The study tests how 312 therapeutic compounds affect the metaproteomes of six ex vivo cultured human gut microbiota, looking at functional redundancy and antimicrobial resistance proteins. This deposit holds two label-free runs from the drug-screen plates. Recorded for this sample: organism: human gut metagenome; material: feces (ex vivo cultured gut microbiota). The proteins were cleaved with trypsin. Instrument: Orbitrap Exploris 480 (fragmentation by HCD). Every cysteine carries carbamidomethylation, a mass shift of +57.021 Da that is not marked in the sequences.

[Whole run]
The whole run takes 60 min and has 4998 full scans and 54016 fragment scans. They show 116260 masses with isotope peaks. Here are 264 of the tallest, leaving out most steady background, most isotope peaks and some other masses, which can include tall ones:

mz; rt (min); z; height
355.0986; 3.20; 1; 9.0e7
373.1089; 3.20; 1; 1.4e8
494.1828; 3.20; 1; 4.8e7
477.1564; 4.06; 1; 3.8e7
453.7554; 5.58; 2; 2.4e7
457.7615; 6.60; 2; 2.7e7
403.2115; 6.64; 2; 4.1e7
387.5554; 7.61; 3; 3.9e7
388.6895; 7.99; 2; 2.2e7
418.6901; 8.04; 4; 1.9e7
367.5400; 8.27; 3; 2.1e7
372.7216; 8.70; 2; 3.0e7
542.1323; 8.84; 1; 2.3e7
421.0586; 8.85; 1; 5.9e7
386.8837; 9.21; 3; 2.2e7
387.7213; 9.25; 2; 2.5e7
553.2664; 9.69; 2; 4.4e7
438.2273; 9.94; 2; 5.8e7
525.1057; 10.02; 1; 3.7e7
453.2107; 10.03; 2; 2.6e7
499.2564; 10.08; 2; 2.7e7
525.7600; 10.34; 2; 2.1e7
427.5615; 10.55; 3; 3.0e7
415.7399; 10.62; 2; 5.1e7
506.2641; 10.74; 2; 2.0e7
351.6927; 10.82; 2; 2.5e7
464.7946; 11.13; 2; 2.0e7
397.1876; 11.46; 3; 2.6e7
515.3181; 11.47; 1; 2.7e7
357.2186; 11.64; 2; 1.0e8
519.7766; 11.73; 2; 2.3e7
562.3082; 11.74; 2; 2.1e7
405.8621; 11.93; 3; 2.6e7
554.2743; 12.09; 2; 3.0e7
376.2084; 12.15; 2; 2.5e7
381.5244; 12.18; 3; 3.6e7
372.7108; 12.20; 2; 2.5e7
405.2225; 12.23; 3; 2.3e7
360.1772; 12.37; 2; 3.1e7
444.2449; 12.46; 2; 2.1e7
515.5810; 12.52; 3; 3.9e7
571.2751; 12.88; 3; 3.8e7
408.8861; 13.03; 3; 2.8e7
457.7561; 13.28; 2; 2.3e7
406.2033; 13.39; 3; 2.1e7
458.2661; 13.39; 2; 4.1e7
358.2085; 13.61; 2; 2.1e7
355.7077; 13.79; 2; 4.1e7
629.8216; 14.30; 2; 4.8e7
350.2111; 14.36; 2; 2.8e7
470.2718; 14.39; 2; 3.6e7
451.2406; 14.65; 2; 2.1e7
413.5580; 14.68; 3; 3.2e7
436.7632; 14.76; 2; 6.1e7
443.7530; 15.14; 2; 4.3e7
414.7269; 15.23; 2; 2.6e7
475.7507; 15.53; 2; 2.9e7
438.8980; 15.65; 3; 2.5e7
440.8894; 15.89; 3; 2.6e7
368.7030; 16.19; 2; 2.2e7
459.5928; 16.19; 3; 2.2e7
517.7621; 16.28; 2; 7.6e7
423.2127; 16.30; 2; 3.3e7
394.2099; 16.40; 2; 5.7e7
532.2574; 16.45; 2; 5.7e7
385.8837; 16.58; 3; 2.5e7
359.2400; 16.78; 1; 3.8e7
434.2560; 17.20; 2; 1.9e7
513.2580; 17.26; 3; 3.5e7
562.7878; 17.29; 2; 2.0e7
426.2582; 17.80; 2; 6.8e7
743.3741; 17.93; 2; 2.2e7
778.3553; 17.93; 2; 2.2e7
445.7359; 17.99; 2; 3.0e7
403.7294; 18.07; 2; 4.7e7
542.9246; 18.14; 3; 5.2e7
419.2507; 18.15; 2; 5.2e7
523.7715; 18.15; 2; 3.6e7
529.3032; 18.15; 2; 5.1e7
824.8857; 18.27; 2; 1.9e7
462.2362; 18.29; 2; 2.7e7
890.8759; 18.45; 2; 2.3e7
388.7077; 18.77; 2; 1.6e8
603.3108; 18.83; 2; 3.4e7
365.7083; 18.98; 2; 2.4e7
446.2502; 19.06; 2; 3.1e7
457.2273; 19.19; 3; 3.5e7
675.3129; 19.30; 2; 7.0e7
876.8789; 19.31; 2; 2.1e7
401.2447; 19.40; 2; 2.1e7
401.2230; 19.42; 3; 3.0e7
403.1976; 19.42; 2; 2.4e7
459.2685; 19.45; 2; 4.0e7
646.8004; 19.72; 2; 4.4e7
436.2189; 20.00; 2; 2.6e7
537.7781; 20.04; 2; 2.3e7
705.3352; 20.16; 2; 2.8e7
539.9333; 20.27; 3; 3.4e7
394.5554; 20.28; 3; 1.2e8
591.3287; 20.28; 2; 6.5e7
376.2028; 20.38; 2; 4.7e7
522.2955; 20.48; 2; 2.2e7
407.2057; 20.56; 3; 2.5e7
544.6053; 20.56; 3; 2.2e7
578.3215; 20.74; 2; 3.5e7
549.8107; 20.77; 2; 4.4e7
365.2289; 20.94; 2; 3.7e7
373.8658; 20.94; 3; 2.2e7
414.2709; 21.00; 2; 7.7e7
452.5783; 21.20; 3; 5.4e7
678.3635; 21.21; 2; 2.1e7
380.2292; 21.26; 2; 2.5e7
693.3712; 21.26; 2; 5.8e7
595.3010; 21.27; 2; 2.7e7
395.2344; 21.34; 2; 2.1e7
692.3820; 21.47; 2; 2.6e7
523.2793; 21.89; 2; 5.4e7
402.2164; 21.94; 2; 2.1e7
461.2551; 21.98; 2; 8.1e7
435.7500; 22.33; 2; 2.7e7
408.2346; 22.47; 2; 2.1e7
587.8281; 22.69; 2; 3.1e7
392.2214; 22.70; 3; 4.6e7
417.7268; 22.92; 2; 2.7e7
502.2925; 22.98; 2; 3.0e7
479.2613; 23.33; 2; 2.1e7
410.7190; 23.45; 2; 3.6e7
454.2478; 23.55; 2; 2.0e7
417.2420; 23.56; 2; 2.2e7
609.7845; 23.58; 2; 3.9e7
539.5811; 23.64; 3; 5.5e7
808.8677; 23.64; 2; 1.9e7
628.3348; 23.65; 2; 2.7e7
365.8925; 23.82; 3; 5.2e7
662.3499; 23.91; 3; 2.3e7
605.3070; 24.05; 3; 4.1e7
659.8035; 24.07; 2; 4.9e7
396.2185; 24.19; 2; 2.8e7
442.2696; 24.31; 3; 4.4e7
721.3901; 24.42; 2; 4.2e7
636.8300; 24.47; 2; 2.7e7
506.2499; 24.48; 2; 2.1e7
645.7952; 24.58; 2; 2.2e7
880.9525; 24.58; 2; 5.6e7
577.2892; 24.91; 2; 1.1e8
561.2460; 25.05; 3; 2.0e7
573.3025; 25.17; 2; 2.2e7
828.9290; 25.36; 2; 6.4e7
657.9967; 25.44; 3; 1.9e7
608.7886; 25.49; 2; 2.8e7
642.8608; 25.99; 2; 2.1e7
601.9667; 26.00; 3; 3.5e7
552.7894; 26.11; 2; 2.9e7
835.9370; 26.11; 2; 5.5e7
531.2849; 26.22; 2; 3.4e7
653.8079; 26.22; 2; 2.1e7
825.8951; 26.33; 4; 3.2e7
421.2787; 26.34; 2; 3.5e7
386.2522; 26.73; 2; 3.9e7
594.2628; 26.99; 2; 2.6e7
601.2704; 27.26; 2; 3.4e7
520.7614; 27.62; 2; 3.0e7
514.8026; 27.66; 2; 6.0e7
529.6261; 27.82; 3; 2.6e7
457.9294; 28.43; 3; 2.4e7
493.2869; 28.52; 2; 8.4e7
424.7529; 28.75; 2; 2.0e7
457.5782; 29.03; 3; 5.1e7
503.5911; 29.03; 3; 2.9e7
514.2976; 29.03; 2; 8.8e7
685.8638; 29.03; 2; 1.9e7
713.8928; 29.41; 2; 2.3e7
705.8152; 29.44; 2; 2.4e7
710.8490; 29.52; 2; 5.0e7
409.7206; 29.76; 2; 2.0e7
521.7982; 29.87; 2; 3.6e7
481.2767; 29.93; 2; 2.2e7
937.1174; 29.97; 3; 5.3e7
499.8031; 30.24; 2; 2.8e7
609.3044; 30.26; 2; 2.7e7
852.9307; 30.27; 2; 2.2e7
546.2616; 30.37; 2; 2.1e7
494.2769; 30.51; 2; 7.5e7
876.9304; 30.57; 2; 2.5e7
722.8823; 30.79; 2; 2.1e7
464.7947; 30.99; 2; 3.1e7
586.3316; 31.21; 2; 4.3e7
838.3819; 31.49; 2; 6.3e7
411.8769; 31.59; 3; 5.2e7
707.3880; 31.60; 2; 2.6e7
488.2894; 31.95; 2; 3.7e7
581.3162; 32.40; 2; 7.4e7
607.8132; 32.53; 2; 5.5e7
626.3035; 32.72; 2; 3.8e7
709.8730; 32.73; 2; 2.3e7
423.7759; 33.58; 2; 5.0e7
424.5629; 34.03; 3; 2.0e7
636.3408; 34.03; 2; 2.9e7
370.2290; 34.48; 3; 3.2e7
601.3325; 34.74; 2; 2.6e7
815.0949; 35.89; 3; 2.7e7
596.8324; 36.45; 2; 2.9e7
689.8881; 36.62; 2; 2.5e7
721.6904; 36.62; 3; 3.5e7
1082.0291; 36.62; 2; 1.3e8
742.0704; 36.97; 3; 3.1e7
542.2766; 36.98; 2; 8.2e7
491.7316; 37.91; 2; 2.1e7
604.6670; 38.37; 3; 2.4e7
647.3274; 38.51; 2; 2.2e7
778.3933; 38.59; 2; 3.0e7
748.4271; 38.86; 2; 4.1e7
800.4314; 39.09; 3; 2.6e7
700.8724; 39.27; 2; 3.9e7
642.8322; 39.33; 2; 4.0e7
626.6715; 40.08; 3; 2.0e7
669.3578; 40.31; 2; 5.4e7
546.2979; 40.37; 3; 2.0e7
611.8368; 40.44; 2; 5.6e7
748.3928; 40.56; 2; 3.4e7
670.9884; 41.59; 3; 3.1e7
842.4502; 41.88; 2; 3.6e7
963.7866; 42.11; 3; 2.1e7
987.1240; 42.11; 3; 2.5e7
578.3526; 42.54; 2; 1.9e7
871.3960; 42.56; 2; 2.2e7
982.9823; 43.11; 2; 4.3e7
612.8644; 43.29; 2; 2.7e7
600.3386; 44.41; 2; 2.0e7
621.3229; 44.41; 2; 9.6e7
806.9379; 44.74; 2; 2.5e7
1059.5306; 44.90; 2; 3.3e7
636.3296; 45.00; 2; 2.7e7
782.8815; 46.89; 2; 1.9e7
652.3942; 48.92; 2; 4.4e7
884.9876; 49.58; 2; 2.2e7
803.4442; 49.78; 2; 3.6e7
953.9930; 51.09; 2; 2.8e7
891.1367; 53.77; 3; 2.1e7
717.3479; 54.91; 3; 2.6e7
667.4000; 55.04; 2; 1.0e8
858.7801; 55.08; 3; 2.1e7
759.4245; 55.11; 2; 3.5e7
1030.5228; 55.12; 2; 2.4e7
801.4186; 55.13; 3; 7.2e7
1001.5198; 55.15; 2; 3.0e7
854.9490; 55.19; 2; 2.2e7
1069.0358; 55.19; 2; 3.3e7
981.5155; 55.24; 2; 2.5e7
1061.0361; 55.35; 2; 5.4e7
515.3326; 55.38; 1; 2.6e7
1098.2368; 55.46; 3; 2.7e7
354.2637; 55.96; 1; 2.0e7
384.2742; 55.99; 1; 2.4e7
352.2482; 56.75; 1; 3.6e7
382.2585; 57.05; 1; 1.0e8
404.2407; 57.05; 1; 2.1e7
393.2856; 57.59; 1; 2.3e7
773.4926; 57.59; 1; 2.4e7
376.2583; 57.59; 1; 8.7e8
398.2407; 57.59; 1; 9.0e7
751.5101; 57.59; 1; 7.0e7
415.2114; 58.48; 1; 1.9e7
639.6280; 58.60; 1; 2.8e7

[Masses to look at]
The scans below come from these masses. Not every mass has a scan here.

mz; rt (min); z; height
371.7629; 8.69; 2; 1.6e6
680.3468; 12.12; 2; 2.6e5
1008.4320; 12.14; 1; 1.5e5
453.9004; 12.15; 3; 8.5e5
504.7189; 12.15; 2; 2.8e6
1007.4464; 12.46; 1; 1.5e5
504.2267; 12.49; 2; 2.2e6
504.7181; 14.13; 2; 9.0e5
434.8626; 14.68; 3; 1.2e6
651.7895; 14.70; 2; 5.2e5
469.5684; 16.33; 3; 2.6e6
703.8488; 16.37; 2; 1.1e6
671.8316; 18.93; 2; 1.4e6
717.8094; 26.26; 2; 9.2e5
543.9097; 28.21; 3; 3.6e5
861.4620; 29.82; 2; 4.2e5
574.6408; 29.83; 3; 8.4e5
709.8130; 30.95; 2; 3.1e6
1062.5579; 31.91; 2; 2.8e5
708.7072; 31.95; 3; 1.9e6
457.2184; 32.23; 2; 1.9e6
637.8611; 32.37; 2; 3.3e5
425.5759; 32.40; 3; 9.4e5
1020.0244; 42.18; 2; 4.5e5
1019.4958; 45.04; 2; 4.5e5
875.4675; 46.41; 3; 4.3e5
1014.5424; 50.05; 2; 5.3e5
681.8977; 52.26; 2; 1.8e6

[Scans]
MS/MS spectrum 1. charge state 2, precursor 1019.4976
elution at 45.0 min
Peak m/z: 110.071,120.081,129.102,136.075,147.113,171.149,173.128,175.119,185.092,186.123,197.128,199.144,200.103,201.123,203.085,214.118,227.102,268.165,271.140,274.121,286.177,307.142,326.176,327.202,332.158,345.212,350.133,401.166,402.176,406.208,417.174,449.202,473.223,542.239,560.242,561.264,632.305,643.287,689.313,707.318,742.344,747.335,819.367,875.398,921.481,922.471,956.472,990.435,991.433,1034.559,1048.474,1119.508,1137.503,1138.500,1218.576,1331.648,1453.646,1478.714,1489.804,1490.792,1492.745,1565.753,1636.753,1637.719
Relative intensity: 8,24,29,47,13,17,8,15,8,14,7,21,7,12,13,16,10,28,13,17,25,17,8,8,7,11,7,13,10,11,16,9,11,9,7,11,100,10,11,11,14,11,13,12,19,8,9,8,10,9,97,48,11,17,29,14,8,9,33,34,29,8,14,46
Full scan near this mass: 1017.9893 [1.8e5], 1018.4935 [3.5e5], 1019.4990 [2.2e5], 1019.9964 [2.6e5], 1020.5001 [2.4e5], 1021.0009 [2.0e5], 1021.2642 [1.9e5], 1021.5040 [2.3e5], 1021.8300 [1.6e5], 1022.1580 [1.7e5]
Candidate: AMAAGASFIVAPGFDPEVCK
Match probability: 0.99
Annotated peaks: 632.305 (y_5), 1048.474 (y_9), 1119.508 (y_10), 1218.576 (y_11), 129.102 (y_1-H2O), 268.165 (internal VAP), 120.081 (imm. F), 274.121 (b_3), 307.142 (y_2), 417.174 (internal PGFD), 1331.648 (y_12), 271.140 (internal AAGA), 147.113 (y_1), 203.085 (b_2), 689.313 (b_8-H2O), 747.335 (y_6), 473.223 (b_6), 406.208 (y_3), 707.318 (b_8), 402.176 (b_5), 227.102 (internal PE), 1478.714 (y_13), 542.239 (b_7-H2O), 1565.753 (y_14), 560.242 (b_7), 200.103 (internal AAG)

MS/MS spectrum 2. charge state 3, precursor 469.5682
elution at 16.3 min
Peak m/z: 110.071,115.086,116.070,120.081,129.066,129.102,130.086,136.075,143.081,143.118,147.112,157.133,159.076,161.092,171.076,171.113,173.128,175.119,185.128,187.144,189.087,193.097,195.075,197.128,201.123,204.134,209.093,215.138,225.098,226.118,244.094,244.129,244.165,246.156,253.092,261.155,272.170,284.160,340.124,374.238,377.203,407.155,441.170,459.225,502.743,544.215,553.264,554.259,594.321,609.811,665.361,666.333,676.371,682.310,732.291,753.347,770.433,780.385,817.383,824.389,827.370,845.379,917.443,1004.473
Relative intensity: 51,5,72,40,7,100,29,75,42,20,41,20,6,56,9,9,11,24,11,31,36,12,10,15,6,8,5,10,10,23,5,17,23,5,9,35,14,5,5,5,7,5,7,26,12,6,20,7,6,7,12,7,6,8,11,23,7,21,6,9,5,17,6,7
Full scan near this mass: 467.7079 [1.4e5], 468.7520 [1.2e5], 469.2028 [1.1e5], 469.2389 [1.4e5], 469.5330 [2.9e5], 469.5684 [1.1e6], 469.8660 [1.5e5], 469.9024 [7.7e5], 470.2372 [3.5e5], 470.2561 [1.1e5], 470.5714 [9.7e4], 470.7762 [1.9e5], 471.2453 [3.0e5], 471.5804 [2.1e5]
Candidate: STITSHDAGYINK
Match probability: 0.99
Annotated peaks: 129.102 (y_1-H2O), 136.075 (imm. Y), 161.092 (a_2), 110.071 (imm. H), 147.112 (y_1), 189.087 (b_2), 261.155 (y_2), 187.144 (internal TI-CO), 130.086 (y_1-NH3), 459.225 (y_8 2+), 780.385 (y_7), 553.264 (y_10 2+), 244.129 (y_2-NH3), 197.128 (internal TI-H2O), 665.361 (y_6), 502.743 (y_9 2+), 225.098 (internal SH), 215.138 (internal TI), 253.092 (internal HD), 171.076 (b_2-H2O), 129.066 (internal AG), 441.170 (internal TSHD), 1004.473 (y_9), 609.811 (y_11 2+), 917.443 (y_8), 594.321 (y_5), 284.160 (b_3-H2O), 340.124 (internal SHD), 244.094 (internal DAG), 407.155 (internal DAGY), 374.238 (y_3)

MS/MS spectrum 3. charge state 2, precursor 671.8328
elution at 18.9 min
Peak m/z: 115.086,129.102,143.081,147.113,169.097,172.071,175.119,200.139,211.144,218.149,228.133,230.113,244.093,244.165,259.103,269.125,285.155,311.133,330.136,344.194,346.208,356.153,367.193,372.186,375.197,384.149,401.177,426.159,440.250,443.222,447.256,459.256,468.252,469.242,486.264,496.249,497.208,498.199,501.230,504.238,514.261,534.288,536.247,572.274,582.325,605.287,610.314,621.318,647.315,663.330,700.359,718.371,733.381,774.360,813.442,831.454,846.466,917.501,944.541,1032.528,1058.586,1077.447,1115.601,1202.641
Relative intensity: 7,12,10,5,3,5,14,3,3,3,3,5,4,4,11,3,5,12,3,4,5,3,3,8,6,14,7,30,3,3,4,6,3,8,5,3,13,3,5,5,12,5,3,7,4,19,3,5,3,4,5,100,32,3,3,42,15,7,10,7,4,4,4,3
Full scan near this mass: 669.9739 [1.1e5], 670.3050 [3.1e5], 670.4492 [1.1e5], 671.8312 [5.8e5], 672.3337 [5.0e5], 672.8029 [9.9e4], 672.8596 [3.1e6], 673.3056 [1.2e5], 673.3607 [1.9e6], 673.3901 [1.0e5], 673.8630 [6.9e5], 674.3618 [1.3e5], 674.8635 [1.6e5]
Candidate: (pyro)-QAQDAIKTEAER
Match probability: 0.99
Annotated peaks: 733.381 (y_6), 426.159 (b_4), 605.287 (y_5), 846.466 (y_7), 175.119 (y_1), 311.133 (b_3), 917.501 (y_8), 1032.528 (y_9), 375.197 (y_3), 459.256 (y_8 2+), 504.238 (y_4), 367.193 (y_6 2+)

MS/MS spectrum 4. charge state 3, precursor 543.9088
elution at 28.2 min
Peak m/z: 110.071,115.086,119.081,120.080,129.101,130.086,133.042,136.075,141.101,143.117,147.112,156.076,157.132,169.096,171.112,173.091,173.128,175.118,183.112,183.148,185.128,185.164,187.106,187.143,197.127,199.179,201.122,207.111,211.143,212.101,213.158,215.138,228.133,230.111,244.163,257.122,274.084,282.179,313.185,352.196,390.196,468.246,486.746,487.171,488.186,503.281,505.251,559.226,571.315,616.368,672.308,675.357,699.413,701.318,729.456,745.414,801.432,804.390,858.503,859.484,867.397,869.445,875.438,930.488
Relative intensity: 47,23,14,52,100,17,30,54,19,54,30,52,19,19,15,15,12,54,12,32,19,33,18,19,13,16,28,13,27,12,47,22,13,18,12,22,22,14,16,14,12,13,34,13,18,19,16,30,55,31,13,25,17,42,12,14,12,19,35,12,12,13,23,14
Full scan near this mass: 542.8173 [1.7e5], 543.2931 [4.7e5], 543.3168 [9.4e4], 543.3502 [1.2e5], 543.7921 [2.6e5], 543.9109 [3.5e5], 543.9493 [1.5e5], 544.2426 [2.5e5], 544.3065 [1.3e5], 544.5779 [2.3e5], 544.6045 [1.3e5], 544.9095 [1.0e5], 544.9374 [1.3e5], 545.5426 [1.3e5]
Candidate: TIHSFDPCLACATH
Match probability: 0.99
Annotated peaks: 120.080 (imm. F), 156.076 (y_1), 110.071 (imm. H), 701.318 (b_6), 559.226 (y_5), 133.042 (imm. C(cam)), 257.122 (y_2), 215.138 (b_2), 187.143 (a_2), 488.186 (y_4), 352.196 (b_3), 672.308 (y_6), 197.127 (b_2-H2O)

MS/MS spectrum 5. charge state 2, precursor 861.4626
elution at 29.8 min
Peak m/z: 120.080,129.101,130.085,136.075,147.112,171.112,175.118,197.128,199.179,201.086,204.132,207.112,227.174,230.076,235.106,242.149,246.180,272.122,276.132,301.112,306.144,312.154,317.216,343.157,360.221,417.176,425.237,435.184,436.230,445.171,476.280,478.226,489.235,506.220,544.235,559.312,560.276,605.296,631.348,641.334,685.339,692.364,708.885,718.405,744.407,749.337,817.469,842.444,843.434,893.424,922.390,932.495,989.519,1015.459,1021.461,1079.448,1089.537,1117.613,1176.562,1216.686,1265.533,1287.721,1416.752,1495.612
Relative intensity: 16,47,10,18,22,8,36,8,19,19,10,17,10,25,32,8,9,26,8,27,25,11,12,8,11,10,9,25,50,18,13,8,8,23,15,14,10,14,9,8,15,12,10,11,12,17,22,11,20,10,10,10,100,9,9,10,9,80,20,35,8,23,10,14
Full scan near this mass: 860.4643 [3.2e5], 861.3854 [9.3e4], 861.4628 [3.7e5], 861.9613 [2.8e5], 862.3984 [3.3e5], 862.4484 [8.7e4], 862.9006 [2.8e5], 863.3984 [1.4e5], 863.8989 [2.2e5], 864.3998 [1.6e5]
Candidate: AYAEAVKGDVLETSIR
Match probability: 0.90
Annotated peaks: 989.519 (y_9), 1117.613 (y_10), 175.118 (y_1), 1216.686 (y_11), 235.106 (b_2), 272.122 (internal AEA), 306.144 (b_3), 435.184 (b_4), 506.220 (b_5), 1287.721 (y_12), 817.469 (y_7), 201.086 (internal AE), 136.075 (imm. Y), 207.112 (a_2), 605.296 (b_6), 559.312 (y_10 2+), 476.280 (y_4), 744.407 (y_14 2+), 718.405 (y_6), 932.495 (y_8), 708.885 (y_13 2+), 1416.752 (y_13), 417.176 (b_4-H2O), 478.226 (a_5), 171.112 (internal AV)

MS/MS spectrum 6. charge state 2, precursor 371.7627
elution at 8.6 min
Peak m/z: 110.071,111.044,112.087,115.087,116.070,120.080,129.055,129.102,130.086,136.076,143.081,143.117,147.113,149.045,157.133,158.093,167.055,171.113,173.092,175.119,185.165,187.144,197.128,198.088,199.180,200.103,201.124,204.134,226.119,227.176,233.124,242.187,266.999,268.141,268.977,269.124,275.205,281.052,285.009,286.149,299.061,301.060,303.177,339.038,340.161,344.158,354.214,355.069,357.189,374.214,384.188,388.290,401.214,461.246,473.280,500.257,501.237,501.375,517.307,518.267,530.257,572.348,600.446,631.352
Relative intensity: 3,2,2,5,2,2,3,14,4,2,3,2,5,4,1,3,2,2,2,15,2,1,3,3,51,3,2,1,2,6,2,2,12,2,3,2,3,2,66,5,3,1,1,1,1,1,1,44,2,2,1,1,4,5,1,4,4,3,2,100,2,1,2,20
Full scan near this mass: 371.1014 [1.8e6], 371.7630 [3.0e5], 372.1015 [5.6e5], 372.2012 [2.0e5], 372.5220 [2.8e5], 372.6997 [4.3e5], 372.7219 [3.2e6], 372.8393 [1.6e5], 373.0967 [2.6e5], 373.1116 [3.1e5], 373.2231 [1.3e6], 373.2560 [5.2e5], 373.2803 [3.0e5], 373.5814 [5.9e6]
Candidate: AAVLLKK
Match probability: 0.25
Other contenders: AAVLIKK - 0.25; AAVIIKK - 0.15
Annotated peaks, assuming the first: 129.102 (y_1-H2O), 147.113 (y_1), 115.087 (a_2), 130.086 (y_1-NH3), 501.375 (y_4), 143.081 (b_2), 275.205 (y_2), 600.446 (y_5), 388.290 (y_3)

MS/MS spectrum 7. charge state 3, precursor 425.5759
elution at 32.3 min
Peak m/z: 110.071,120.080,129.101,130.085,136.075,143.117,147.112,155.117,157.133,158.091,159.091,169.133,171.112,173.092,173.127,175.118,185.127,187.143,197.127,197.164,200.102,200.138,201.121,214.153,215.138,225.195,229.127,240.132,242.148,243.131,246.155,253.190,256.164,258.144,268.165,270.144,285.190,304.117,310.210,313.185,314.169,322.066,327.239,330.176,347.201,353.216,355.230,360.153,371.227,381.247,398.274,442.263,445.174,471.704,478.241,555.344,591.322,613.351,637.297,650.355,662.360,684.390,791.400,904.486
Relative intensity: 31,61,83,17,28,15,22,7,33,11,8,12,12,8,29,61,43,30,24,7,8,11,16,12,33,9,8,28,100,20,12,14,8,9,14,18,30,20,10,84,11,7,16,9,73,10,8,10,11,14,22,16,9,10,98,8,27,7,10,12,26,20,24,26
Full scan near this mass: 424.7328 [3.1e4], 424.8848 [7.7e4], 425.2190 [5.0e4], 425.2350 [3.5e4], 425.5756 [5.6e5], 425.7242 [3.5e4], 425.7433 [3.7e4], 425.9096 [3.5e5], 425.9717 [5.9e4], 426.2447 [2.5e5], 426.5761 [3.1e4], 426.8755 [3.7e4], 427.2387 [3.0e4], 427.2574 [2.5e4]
Candidate: IEKLEALMTAR
Match probability: 0.99
Annotated peaks: 478.241 (y_4), 347.201 (y_3), 175.118 (y_1), 215.138 (a_2), 591.322 (y_5), 904.486 (y_8), 662.360 (y_6), 791.400 (y_7), 684.390 (b_6), 243.131 (b_2), 442.263 (internal KLEA), 246.155 (y_2), 314.169 (internal LEA), 158.091 (y_1-NH3), 371.227 (b_3), 353.216 (b_3-H2O), 330.176 (y_3-NH3), 229.127 (y_2-NH3), 613.351 (b_5)

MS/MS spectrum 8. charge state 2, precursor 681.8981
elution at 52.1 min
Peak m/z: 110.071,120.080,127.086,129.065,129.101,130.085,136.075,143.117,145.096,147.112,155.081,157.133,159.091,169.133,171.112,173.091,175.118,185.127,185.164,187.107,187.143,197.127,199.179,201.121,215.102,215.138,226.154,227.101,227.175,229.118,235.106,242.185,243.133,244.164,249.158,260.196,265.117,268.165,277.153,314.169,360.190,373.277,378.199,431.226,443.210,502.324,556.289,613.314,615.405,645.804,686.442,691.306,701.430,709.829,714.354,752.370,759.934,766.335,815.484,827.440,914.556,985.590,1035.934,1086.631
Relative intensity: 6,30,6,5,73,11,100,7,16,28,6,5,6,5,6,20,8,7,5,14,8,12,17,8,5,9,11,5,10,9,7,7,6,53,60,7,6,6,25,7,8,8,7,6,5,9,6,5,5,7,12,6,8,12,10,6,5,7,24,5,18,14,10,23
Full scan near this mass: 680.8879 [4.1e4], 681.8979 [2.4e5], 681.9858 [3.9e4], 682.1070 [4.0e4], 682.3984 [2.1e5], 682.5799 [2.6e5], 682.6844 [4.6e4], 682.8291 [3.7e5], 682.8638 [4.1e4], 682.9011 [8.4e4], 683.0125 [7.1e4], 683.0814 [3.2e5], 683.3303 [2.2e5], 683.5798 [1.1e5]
Candidate: LYTAVEALELIK
Match probability: 0.99
Annotated peaks: 136.075 (imm. Y), 129.101 (y_1-H2O), 249.158 (a_2), 147.112 (y_1), 277.153 (b_2), 815.484 (y_7), 1086.631 (y_10), 173.091 (internal TA), 914.556 (y_8), 199.179 (internal LI-CO), 145.096 (internal TA-CO), 985.590 (y_9), 686.442 (y_6), 130.085 (y_1-NH3), 227.175 (internal LI), 215.138 (internal LE-CO), 229.118 (internal VE), 502.324 (y_4), 360.190 (b_3-H2O), 201.121 (internal VE-CO), 373.277 (y_3), 242.185 (y_2-H2O), 378.199 (b_3), 143.117 (internal AV-CO), 185.127 (internal AL), 260.196 (y_2), 314.169 (internal EAL), 243.133 (internal LE), 265.117 (internal YT), 431.226 (b_4-H2O), 155.081 (internal TA-H2O), 171.112 (internal AV), 157.133 (internal AL-CO), 443.210 (internal EALE), 615.405 (y_5)

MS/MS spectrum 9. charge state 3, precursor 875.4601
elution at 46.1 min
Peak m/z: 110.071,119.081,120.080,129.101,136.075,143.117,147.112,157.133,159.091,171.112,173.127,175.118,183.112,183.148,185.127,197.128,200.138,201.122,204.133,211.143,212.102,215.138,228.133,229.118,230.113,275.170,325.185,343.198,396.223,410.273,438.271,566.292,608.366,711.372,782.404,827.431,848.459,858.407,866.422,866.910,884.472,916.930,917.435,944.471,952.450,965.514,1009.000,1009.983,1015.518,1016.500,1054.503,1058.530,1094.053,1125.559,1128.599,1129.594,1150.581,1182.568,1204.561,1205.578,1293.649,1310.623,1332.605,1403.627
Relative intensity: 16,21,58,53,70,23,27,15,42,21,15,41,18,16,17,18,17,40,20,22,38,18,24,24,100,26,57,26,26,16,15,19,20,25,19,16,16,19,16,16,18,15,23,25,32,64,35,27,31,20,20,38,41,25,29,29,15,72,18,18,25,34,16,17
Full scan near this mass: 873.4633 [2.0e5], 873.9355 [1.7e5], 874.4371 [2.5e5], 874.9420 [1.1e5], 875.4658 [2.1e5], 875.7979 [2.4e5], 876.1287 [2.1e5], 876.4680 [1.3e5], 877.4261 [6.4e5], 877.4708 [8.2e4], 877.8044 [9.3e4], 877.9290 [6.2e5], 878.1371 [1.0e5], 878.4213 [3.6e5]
Candidate: TQIVNWDPVDKTVLANEQVIEGR
Match probability: 0.90
Annotated peaks: 230.113 (b_2), 325.185 (b_3-H2O), 159.091 (imm. W), 175.118 (y_1), 212.102 (b_2-H2O), 1015.518 (y_9), 1129.594 (y_10 iso1), 1128.599 (y_10), 343.198 (b_3), 944.471 (y_8), 884.472 (y_16 2+), 827.431 (y_15-NH3 2+)

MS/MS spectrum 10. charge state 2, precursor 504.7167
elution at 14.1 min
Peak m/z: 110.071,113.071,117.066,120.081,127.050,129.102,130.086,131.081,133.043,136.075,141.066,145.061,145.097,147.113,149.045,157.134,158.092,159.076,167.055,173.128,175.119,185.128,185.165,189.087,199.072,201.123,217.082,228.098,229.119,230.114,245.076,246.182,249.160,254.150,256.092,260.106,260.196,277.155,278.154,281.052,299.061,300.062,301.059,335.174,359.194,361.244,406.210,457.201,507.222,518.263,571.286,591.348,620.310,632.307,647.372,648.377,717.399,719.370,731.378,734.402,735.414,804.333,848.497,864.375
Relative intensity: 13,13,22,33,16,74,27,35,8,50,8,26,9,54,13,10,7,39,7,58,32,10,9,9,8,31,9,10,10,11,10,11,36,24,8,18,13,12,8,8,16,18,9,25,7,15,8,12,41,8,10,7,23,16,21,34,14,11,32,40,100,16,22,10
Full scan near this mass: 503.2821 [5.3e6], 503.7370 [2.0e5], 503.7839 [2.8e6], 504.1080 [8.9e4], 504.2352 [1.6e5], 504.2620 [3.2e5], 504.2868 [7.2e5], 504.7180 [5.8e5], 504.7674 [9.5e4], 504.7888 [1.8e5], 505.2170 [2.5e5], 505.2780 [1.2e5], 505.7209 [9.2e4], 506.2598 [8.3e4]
Candidate: GSEDLGN(deam)GMK
Match probability: 0.98
Annotated peaks: 129.102 (y_1-H2O), 147.113 (y_1), 507.222 (y_5), 130.086 (y_1-NH3), 145.061 (b_2), 335.174 (y_3), 620.310 (y_6), 117.066 (a_2), 127.050 (b_2-H2O), 864.375 (y_8), 278.154 (y_2), 256.092 (b_3-H2O)

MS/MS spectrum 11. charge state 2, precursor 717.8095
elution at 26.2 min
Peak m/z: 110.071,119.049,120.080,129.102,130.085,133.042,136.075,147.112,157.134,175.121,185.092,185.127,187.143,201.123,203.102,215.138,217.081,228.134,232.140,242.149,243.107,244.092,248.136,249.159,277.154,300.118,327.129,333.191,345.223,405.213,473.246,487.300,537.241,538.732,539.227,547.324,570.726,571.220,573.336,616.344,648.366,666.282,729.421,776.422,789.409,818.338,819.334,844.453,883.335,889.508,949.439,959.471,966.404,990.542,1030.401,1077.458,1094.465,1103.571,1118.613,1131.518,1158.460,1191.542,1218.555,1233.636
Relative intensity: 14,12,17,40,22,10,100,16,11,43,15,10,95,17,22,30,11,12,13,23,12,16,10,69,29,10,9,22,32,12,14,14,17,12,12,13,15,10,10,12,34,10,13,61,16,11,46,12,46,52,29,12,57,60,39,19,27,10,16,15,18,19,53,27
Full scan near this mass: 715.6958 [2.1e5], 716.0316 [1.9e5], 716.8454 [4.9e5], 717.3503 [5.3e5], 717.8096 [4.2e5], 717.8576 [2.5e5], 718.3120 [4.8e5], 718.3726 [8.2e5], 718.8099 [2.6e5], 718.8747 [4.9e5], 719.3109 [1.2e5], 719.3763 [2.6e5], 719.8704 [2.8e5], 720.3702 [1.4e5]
Candidate: YLQFGCEGM(ox)ASR
Match probability: 0.99
Annotated peaks: 136.075 (imm. Y), 249.159 (a_2), 966.404 (y_9-CH4SO), 819.334 (y_8-CH4SO), 883.335 (y_8), 175.121 (y_1), 1030.401 (y_9), 277.154 (b_2), 1094.465 (y_10-CH4SO), 333.191 (y_3), 1158.460 (y_10), 120.080 (imm. F), 537.241 (y_5), 570.726 (y_10-H2O 2+), 473.246 (y_5-CH4SO), 405.213 (b_3), 666.282 (y_6), 571.220 (y_10-NH3 2+), 133.042 (imm. C(cam))
Probably mixed in: TTDQTLQTTLTGR (2+), giving 203.102 (b_2), 232.140 (y_2), 648.366 (y_6), 776.422 (y_7), 889.508 (y_8), 1118.613 (y_10), 1233.636 (y_11)

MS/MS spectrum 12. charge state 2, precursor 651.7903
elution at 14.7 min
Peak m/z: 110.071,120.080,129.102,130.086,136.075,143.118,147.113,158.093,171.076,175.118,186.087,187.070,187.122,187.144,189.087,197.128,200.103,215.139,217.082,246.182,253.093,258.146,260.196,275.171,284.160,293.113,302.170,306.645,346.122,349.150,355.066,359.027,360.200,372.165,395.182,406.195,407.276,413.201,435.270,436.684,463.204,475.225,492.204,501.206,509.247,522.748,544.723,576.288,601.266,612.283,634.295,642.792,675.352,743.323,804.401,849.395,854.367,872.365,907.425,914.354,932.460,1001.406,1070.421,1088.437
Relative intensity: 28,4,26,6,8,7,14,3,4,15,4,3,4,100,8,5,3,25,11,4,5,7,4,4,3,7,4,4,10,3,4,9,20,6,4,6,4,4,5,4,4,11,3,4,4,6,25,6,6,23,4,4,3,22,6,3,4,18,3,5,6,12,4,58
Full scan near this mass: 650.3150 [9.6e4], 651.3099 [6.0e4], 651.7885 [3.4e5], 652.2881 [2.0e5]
Candidate: TLSEEMHDNAR
Match probability: 0.99
Annotated peaks: 187.144 (a_2), 1088.437 (y_9), 110.071 (imm. H), 544.723 (y_9 2+), 215.139 (b_2), 612.283 (y_5), 743.323 (y_6), 360.200 (y_3), 872.365 (y_7), 175.118 (y_1), 1001.406 (y_8), 475.225 (y_4), 217.082 (internal SE), 346.122 (internal SEE), 189.087 (internal SE-CO), 601.266 (y_10 2+), 372.165 (y_6 2+), 253.093 (internal HD), 197.128 (b_2-H2O), 306.645 (y_5 2+), 436.684 (y_7 2+), 501.206 (y_8 2+), 302.170 (b_3), 1070.421 (y_9-H2O), 186.087 (internal NA), 413.201 (b_4-H2O), 284.160 (b_3-H2O), 492.204 (y_8-H2O 2+), 158.093 (y_1-NH3)

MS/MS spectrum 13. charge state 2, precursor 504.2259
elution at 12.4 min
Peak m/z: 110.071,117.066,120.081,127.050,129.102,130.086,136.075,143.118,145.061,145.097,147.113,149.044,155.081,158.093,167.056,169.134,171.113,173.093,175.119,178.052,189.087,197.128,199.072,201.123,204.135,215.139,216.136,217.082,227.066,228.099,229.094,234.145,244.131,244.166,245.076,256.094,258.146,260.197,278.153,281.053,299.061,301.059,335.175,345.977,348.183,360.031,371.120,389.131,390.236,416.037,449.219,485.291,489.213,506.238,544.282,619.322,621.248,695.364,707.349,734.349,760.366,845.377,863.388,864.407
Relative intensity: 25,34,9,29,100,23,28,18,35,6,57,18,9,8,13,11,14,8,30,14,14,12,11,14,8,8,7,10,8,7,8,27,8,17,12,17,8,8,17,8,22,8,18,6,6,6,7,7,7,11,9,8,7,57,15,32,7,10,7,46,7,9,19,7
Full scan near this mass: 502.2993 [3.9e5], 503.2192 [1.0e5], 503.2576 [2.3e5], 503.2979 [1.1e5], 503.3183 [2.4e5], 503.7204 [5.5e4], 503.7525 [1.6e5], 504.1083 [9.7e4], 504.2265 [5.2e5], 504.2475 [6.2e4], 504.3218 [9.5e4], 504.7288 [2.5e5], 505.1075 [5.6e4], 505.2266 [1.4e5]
Against scan 10, this peptide measures about 0.98 Da lighter. Shared peaks include scan 10's b_2, y_1, y_2 and y_3. Shifted by that mass: that scan's y_5 to 506.238, y_6 to 619.322, y_8 to 863.388.
Candidate: GSEDLGNGMK
Match probability: 0.99
Annotated peaks: 129.102 (y_1-H2O), 506.238 (y_5), 147.113 (y_1), 734.349 (y_7), 145.061 (b_2), 117.066 (a_2), 619.322 (y_6), 127.050 (b_2-H2O), 130.086 (y_1-NH3), 863.388 (y_8), 335.175 (y_3), 143.118 (internal LG-CO), 256.094 (b_3-H2O), 278.153 (y_2), 171.113 (internal LG), 189.087 (internal SE-CO), 245.076 (internal ED), 199.072 (internal SE-H2O), 217.082 (internal SE), 845.377 (y_8-H2O), 449.219 (y_4), 227.066 (internal ED-H2O), 229.094 (internal GNG), 389.131 (b_4), 371.120 (b_4-H2O), 489.213 (y_5-NH3)

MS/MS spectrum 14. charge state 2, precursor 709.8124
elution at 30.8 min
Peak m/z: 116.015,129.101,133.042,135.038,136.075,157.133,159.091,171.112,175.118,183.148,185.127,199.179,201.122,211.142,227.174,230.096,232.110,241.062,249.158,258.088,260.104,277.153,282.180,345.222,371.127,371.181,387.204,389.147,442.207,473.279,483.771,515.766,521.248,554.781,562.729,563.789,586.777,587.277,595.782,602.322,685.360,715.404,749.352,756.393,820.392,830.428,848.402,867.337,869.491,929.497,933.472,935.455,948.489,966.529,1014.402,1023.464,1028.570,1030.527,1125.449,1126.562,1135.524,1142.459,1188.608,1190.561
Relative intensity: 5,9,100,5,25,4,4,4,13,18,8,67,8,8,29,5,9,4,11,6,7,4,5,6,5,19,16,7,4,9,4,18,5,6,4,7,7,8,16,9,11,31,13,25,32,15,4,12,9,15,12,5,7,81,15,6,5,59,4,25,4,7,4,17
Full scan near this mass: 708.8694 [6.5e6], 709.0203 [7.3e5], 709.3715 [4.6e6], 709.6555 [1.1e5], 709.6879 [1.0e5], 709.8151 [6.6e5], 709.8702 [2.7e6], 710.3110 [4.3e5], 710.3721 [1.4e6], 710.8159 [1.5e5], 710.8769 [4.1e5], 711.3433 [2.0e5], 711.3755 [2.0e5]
Against scan 11, the neutral mass is about 15.99 Da lighter. The peaks in common include scan 11's b_2 and y_1. Shifted by that mass: that scan's y_5 to 521.248, y_8 to 867.337, y_9 to 1014.402, y_10 to 1142.459.
Candidate: YLQFGCEGMASR
Match probability: 0.90
Annotated peaks: 133.042 (imm. C(cam)), 136.075 (imm. Y), 387.204 (b_3-H2O), 1014.402 (y_9), 175.118 (y_1), 867.337 (y_8), 249.158 (a_2), 1142.459 (y_10), 521.248 (y_5), 562.729 (y_10-H2O 2+), 1125.449 (y_10-NH3), 277.153 (b_2)
Probably mixed in: LICPIAM(ox)EQGLR (2+), giving 227.174 (b_2), 345.222 (y_3), 473.279 (y_4), 602.322 (y_5), 749.352 (y_6), 820.392 (y_7), 933.472 (y_8), 1030.527 (y_9), 1190.561 (y_10)

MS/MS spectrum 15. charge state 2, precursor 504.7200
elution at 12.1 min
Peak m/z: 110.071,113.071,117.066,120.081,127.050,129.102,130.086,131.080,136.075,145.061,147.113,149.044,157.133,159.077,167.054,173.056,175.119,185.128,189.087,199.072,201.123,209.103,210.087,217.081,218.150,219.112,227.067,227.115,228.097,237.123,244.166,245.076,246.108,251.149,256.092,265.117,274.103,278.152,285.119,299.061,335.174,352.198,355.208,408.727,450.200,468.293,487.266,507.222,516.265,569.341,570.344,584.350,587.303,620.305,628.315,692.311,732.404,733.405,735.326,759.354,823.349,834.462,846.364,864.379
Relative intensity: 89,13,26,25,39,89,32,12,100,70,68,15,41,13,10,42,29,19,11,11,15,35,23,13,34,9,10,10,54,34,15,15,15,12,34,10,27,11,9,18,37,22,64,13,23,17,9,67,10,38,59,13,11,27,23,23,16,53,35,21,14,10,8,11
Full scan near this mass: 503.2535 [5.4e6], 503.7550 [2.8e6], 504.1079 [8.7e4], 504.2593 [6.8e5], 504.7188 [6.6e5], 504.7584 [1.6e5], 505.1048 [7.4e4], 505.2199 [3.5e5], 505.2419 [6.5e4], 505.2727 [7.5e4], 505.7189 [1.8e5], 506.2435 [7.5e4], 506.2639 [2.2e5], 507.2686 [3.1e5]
Same precursor as scan 10, but 2 min earlier. Recurring here: that scan's b_2, y_1, y_2, y_3, y_5, y_6 and y_8.
Candidate: GSEDLGN(deam)GMK
Match probability: 0.99
Annotated peaks: 129.102 (y_1-H2O), 145.061 (b_2), 147.113 (y_1), 507.222 (y_5), 127.050 (b_2-H2O), 335.174 (y_3), 735.326 (y_7), 256.092 (b_3-H2O), 130.086 (y_1-NH3), 274.103 (b_3), 620.305 (y_6), 117.066 (a_2), 450.200 (y_4), 246.108 (a_3), 278.152 (y_2), 864.379 (y_8), 846.364 (y_8-H2O)

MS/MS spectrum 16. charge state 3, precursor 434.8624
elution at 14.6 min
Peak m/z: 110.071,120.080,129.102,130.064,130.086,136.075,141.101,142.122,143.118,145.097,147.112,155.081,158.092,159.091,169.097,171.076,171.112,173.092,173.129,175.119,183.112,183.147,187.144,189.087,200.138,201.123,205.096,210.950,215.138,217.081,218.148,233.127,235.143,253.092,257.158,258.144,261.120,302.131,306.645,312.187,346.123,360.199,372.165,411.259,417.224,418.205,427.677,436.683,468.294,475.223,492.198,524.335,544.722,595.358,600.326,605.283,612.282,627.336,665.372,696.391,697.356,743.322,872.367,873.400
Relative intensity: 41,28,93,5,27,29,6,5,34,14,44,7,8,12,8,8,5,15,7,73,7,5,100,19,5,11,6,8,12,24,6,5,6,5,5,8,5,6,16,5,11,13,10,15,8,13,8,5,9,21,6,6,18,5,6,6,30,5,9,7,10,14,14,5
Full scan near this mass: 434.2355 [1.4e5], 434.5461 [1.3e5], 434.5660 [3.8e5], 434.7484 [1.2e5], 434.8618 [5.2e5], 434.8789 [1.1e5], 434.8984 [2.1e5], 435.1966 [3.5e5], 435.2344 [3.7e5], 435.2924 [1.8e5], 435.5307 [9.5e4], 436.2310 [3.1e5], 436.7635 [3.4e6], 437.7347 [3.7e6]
The same neutral mass as scan 12, in a different charge state and at about the same time. Recurring here: that scan's y_4, y_5, y_5 2+, y_6, y_6 2+, y_7, y_7 2+ and y_9 2+.
Candidate: TLSEEMHDNAR
Match probability: 0.99
Annotated peaks: 187.144 (a_2), 175.119 (y_1), 110.071 (imm. H), 612.282 (y_5), 475.223 (y_4), 544.722 (y_9 2+), 306.645 (y_5 2+), 872.367 (y_7), 743.322 (y_6), 360.199 (y_3), 215.138 (b_2), 346.123 (internal SEE), 372.165 (y_6 2+), 158.092 (y_1-NH3), 427.677 (y_7-H2O 2+), 492.198 (y_8-H2O 2+), 436.683 (y_7 2+)

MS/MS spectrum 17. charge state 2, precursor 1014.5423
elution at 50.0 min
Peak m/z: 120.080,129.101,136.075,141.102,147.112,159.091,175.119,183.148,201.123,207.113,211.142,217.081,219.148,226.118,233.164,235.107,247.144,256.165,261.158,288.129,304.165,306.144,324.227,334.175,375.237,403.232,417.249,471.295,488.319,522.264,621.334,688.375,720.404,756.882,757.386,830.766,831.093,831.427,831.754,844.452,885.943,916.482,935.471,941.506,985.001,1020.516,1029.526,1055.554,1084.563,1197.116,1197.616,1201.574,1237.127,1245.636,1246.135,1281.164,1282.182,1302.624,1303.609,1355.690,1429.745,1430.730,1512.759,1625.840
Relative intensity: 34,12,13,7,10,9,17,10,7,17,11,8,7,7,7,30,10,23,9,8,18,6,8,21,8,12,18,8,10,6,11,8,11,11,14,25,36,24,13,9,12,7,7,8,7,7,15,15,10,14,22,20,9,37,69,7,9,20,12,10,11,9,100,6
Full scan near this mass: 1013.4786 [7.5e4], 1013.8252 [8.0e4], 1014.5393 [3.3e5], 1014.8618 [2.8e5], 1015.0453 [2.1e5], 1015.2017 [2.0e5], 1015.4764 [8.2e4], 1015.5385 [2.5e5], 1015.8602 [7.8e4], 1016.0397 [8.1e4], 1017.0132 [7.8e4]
Candidate: VGVFLPLTGDNAAGGELELR
Match probability: 0.90
Annotated peaks: 1512.759 (y_15), 120.080 (imm. F), 256.165 (b_3), 1302.624 (y_13), 1201.574 (y_12), 304.165 (internal GVF), 417.249 (y_3), 175.119 (y_1), 1029.526 (y_10), 757.386 (y_15 2+ iso1), 129.101 (a_2), 403.232 (b_4), 756.882 (y_15 2+), 844.452 (y_8), 375.237 (a_4), 324.227 (internal LPL), 471.295 (internal FLPL), 1625.840 (y_16)

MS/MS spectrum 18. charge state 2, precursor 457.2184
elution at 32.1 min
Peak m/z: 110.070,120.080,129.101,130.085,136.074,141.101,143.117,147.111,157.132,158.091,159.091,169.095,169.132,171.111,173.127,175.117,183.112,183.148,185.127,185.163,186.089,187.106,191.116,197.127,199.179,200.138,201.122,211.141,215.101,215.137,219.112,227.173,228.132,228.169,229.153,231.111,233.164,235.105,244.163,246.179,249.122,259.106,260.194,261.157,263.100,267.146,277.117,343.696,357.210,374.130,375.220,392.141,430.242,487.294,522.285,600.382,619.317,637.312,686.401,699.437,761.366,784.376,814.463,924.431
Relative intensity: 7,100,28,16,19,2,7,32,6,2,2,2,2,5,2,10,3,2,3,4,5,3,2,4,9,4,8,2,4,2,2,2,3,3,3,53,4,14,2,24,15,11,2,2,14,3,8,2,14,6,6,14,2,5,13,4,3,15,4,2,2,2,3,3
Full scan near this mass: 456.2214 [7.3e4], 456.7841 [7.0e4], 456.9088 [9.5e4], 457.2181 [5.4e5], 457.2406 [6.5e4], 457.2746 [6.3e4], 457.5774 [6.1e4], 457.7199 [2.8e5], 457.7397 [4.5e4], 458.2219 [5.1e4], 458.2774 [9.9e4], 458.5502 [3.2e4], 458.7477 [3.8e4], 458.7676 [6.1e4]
Candidate: EFDFEVK
Match probability: 0.99
Annotated peaks: 120.080 (imm. F), 147.111 (y_1), 129.101 (y_1-H2O), 246.179 (y_2), 130.085 (y_1-NH3), 637.312 (y_5), 249.122 (a_2), 263.100 (internal FD), 357.210 (y_3-H2O), 392.141 (b_3), 235.105 (internal FD-CO), 522.285 (y_4), 259.106 (b_2-H2O), 277.117 (b_2), 375.220 (y_3), 374.130 (b_3-H2O), 229.153 (y_2-NH3), 228.169 (y_2-H2O), 784.376 (y_6)

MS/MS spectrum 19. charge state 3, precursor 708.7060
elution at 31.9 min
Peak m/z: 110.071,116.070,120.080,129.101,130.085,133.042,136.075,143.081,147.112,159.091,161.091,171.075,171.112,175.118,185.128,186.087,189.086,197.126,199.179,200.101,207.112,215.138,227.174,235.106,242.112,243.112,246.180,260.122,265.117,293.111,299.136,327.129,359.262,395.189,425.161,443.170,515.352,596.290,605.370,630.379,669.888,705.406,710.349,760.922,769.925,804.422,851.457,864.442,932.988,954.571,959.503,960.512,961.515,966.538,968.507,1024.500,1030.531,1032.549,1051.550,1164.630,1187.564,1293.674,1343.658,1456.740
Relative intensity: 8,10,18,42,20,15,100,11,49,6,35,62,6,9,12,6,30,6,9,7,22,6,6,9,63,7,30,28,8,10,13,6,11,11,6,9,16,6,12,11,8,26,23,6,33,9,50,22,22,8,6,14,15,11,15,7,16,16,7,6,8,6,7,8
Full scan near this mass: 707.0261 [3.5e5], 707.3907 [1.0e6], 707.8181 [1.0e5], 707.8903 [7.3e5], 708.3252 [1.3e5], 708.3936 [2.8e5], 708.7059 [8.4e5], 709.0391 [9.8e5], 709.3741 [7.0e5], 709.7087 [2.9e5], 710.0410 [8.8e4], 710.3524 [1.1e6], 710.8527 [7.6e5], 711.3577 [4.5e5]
Candidate: TSAYYEAEVRPQVN(deam)GVLVK
Match probability: 0.99
Annotated peaks: 136.075 (imm. Y), 242.112 (b_3-H2O), 171.075 (b_2-H2O), 851.457 (y_15 2+), 147.112 (y_1), 129.101 (y_1-H2O), 161.091 (a_2), 769.925 (y_14 2+), 246.180 (y_2), 189.086 (b_2), 260.122 (b_3), 705.406 (y_13 2+), 932.988 (y_16 2+), 207.112 (internal AY-CO), 130.085 (y_1-NH3), 515.352 (y_5), 968.507 (y_17 2+), 605.370 (y_11 2+), 359.262 (y_3), 630.379 (y_6), 293.111 (internal YE), 235.106 (internal AY), 265.117 (internal YE-CO), 669.888 (y_12 2+), 959.503 (y_17-H2O 2+), 760.922 (y_14-H2O 2+)

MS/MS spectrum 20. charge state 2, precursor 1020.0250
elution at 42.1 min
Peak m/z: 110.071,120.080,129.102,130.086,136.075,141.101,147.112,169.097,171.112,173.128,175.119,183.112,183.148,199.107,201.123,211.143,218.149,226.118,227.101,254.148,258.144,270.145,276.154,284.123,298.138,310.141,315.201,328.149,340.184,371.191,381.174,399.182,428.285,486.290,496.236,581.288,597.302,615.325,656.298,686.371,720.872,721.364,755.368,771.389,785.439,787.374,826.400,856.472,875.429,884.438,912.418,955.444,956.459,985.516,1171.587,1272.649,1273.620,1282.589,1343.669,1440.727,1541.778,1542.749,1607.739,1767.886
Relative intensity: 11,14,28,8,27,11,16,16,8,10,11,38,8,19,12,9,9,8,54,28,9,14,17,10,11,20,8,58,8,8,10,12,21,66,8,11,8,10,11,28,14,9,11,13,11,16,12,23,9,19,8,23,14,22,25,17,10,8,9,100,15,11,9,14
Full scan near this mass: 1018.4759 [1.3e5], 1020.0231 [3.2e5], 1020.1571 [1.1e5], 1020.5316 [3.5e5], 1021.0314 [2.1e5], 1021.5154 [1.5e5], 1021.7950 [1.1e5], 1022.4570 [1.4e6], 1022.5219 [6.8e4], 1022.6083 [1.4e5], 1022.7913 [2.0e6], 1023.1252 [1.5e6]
Candidate: VTAPETPATWEAVAEPLEK
Match probability: 0.99
Annotated peaks: 1440.727 (y_13), 486.290 (y_4), 328.149 (internal PET), 227.101 (internal PE), 183.112 (b_2-H2O), 254.148 (b_3-H2O), 129.102 (y_1-H2O), 686.371 (y_6), 1171.587 (y_10), 856.472 (y_8), 985.516 (y_9), 199.107 (internal TP), 884.438 (y_16 2+), 1272.649 (y_11), 276.154 (y_2), 169.097 (internal AP), 147.112 (y_1), 1541.778 (y_14), 1767.886 (y_16), 720.872 (y_13 2+), 270.145 (internal TAP), 771.389 (y_14 2+), 201.123 (b_2), 298.138 (internal APE), 785.439 (y_7), 581.288 (b_6-H2O), 141.101 (internal AP-CO), 656.298 (internal PATWEA), 615.325 (y_5), 173.128 (a_2), 1343.669 (y_12), 258.144 (y_2-H2O), 875.429 (y_16-H2O 2+), 211.143 (internal PL), 183.148 (internal PL-CO), 371.191 (internal TPAT), 130.086 (y_1-NH3), 496.236 (internal PETPA), 171.112 (internal AV), 340.184 (internal EPL)

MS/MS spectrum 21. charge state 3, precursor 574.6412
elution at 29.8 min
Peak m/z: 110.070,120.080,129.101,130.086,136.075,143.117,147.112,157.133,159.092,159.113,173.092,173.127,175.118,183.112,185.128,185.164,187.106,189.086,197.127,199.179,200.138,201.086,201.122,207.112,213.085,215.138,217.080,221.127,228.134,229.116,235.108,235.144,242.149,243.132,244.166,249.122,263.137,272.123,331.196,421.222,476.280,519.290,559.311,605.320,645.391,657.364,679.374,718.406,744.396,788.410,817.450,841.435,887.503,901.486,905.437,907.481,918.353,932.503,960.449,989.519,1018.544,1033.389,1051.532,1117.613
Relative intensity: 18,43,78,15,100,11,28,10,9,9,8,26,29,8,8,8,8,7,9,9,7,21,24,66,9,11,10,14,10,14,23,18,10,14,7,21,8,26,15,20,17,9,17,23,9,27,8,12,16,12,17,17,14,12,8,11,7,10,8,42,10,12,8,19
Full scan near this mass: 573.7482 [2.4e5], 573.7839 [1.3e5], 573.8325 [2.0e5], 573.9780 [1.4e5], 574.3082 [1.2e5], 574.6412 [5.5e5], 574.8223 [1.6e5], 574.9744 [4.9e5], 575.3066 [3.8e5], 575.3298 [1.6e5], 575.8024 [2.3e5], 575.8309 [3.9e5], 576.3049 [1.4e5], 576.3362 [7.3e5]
The same neutral mass as scan 5, in a different charge state and at about the same time. Recurring here: scan 5's y_1, y_4, y_6, y_8, y_9, y_10, y_10 2+ and y_14 2+.
Candidate: AYAEAVKGDVLETSIR
Match probability: 0.99
Annotated peaks: 136.075 (imm. Y), 207.112 (a_2), 989.519 (y_9), 175.118 (y_1), 272.123 (internal AEA), 605.320 (y_5), 235.108 (b_2), 1117.613 (y_10), 476.280 (y_4), 559.311 (y_10 2+), 744.396 (y_14 2+), 718.406 (y_6), 932.503 (y_8), 905.437 (b_9)

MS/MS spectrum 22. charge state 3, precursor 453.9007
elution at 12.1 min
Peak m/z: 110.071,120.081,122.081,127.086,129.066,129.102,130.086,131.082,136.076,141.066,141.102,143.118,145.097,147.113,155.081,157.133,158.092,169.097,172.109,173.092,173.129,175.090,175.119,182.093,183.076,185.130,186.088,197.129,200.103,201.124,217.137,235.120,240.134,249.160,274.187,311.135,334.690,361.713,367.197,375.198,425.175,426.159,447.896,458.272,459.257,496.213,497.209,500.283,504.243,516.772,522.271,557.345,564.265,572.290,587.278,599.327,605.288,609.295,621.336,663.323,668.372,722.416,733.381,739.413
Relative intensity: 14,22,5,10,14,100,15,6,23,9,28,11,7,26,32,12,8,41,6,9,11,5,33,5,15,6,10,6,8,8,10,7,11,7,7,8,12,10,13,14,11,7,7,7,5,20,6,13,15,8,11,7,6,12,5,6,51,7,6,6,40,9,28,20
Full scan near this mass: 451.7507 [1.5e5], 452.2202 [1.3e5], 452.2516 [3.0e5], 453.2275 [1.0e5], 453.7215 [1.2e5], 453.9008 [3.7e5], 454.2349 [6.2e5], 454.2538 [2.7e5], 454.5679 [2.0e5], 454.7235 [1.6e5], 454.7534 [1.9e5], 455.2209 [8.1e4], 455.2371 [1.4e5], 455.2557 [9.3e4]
Relative to scan 3, the neutral mass is about 17.03 Da heavier. The peaks in common include scan 3's y_1, y_3, y_4, y_5, y_6, y_6 2+ and y_8 2+.
Candidate: QAQDAIKTEAER
Match probability: 0.99
Annotated peaks: 605.288 (y_5), 175.119 (y_1), 733.381 (y_6), 496.213 (b_5-H2O), 504.243 (y_4), 183.076 (b_2-NH3), 375.198 (y_3), 367.197 (y_6 2+), 572.290 (y_10-NH3 2+), 425.175 (b_4-H2O), 516.772 (y_9 2+), 311.135 (b_3-NH3), 158.092 (y_1-NH3), 200.103 (b_2), 426.159 (b_4-NH3), 447.896 (precursor-H2O 3+), 609.295 (b_6-H2O), 172.109 (a_2), 459.257 (y_8 2+), 587.278 (y_5-H2O), 182.093 (b_2-H2O)

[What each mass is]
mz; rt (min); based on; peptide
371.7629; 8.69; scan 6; AAVLLKK (only a guess)
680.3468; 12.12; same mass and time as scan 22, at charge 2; QAQDAIKTEAER
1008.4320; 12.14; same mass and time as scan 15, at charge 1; GSEDLGN(deam)GMK
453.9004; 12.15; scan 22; QAQDAIKTEAER
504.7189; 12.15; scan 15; GSEDLGN(deam)GMK
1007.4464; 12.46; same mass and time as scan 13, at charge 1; GSEDLGNGMK
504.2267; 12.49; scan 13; GSEDLGNGMK
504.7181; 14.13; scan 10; GSEDLGN(deam)GMK
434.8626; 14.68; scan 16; TLSEEMHDNAR
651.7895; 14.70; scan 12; TLSEEMHDNAR
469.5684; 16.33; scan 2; STITSHDAGYINK
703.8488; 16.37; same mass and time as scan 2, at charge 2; STITSHDAGYINK
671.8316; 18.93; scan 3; (pyro)-QAQDAIKTEAER
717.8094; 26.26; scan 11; YLQFGCEGM(ox)ASR
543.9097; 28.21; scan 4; TIHSFDPCLACATH
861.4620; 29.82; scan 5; AYAEAVKGDVLETSIR
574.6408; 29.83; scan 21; AYAEAVKGDVLETSIR
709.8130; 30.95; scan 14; YLQFGCEGMASR
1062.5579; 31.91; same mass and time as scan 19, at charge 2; TSAYYEAEVRPQVN(deam)GVLVK
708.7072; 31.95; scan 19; TSAYYEAEVRPQVN(deam)GVLVK
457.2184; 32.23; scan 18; EFDFEVK
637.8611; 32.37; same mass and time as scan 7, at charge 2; IEKLEALMTAR
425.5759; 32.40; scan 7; IEKLEALMTAR
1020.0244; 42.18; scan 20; VTAPETPATWEAVAEPLEK
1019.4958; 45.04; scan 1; AMAAGASFIVAPGFDPEVCK
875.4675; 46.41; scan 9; TQIVNWDPVDKTVLANEQVIEGR
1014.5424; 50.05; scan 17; VGVFLPLTGDNAAGGELELR
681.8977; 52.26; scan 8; LYTAVEALELIK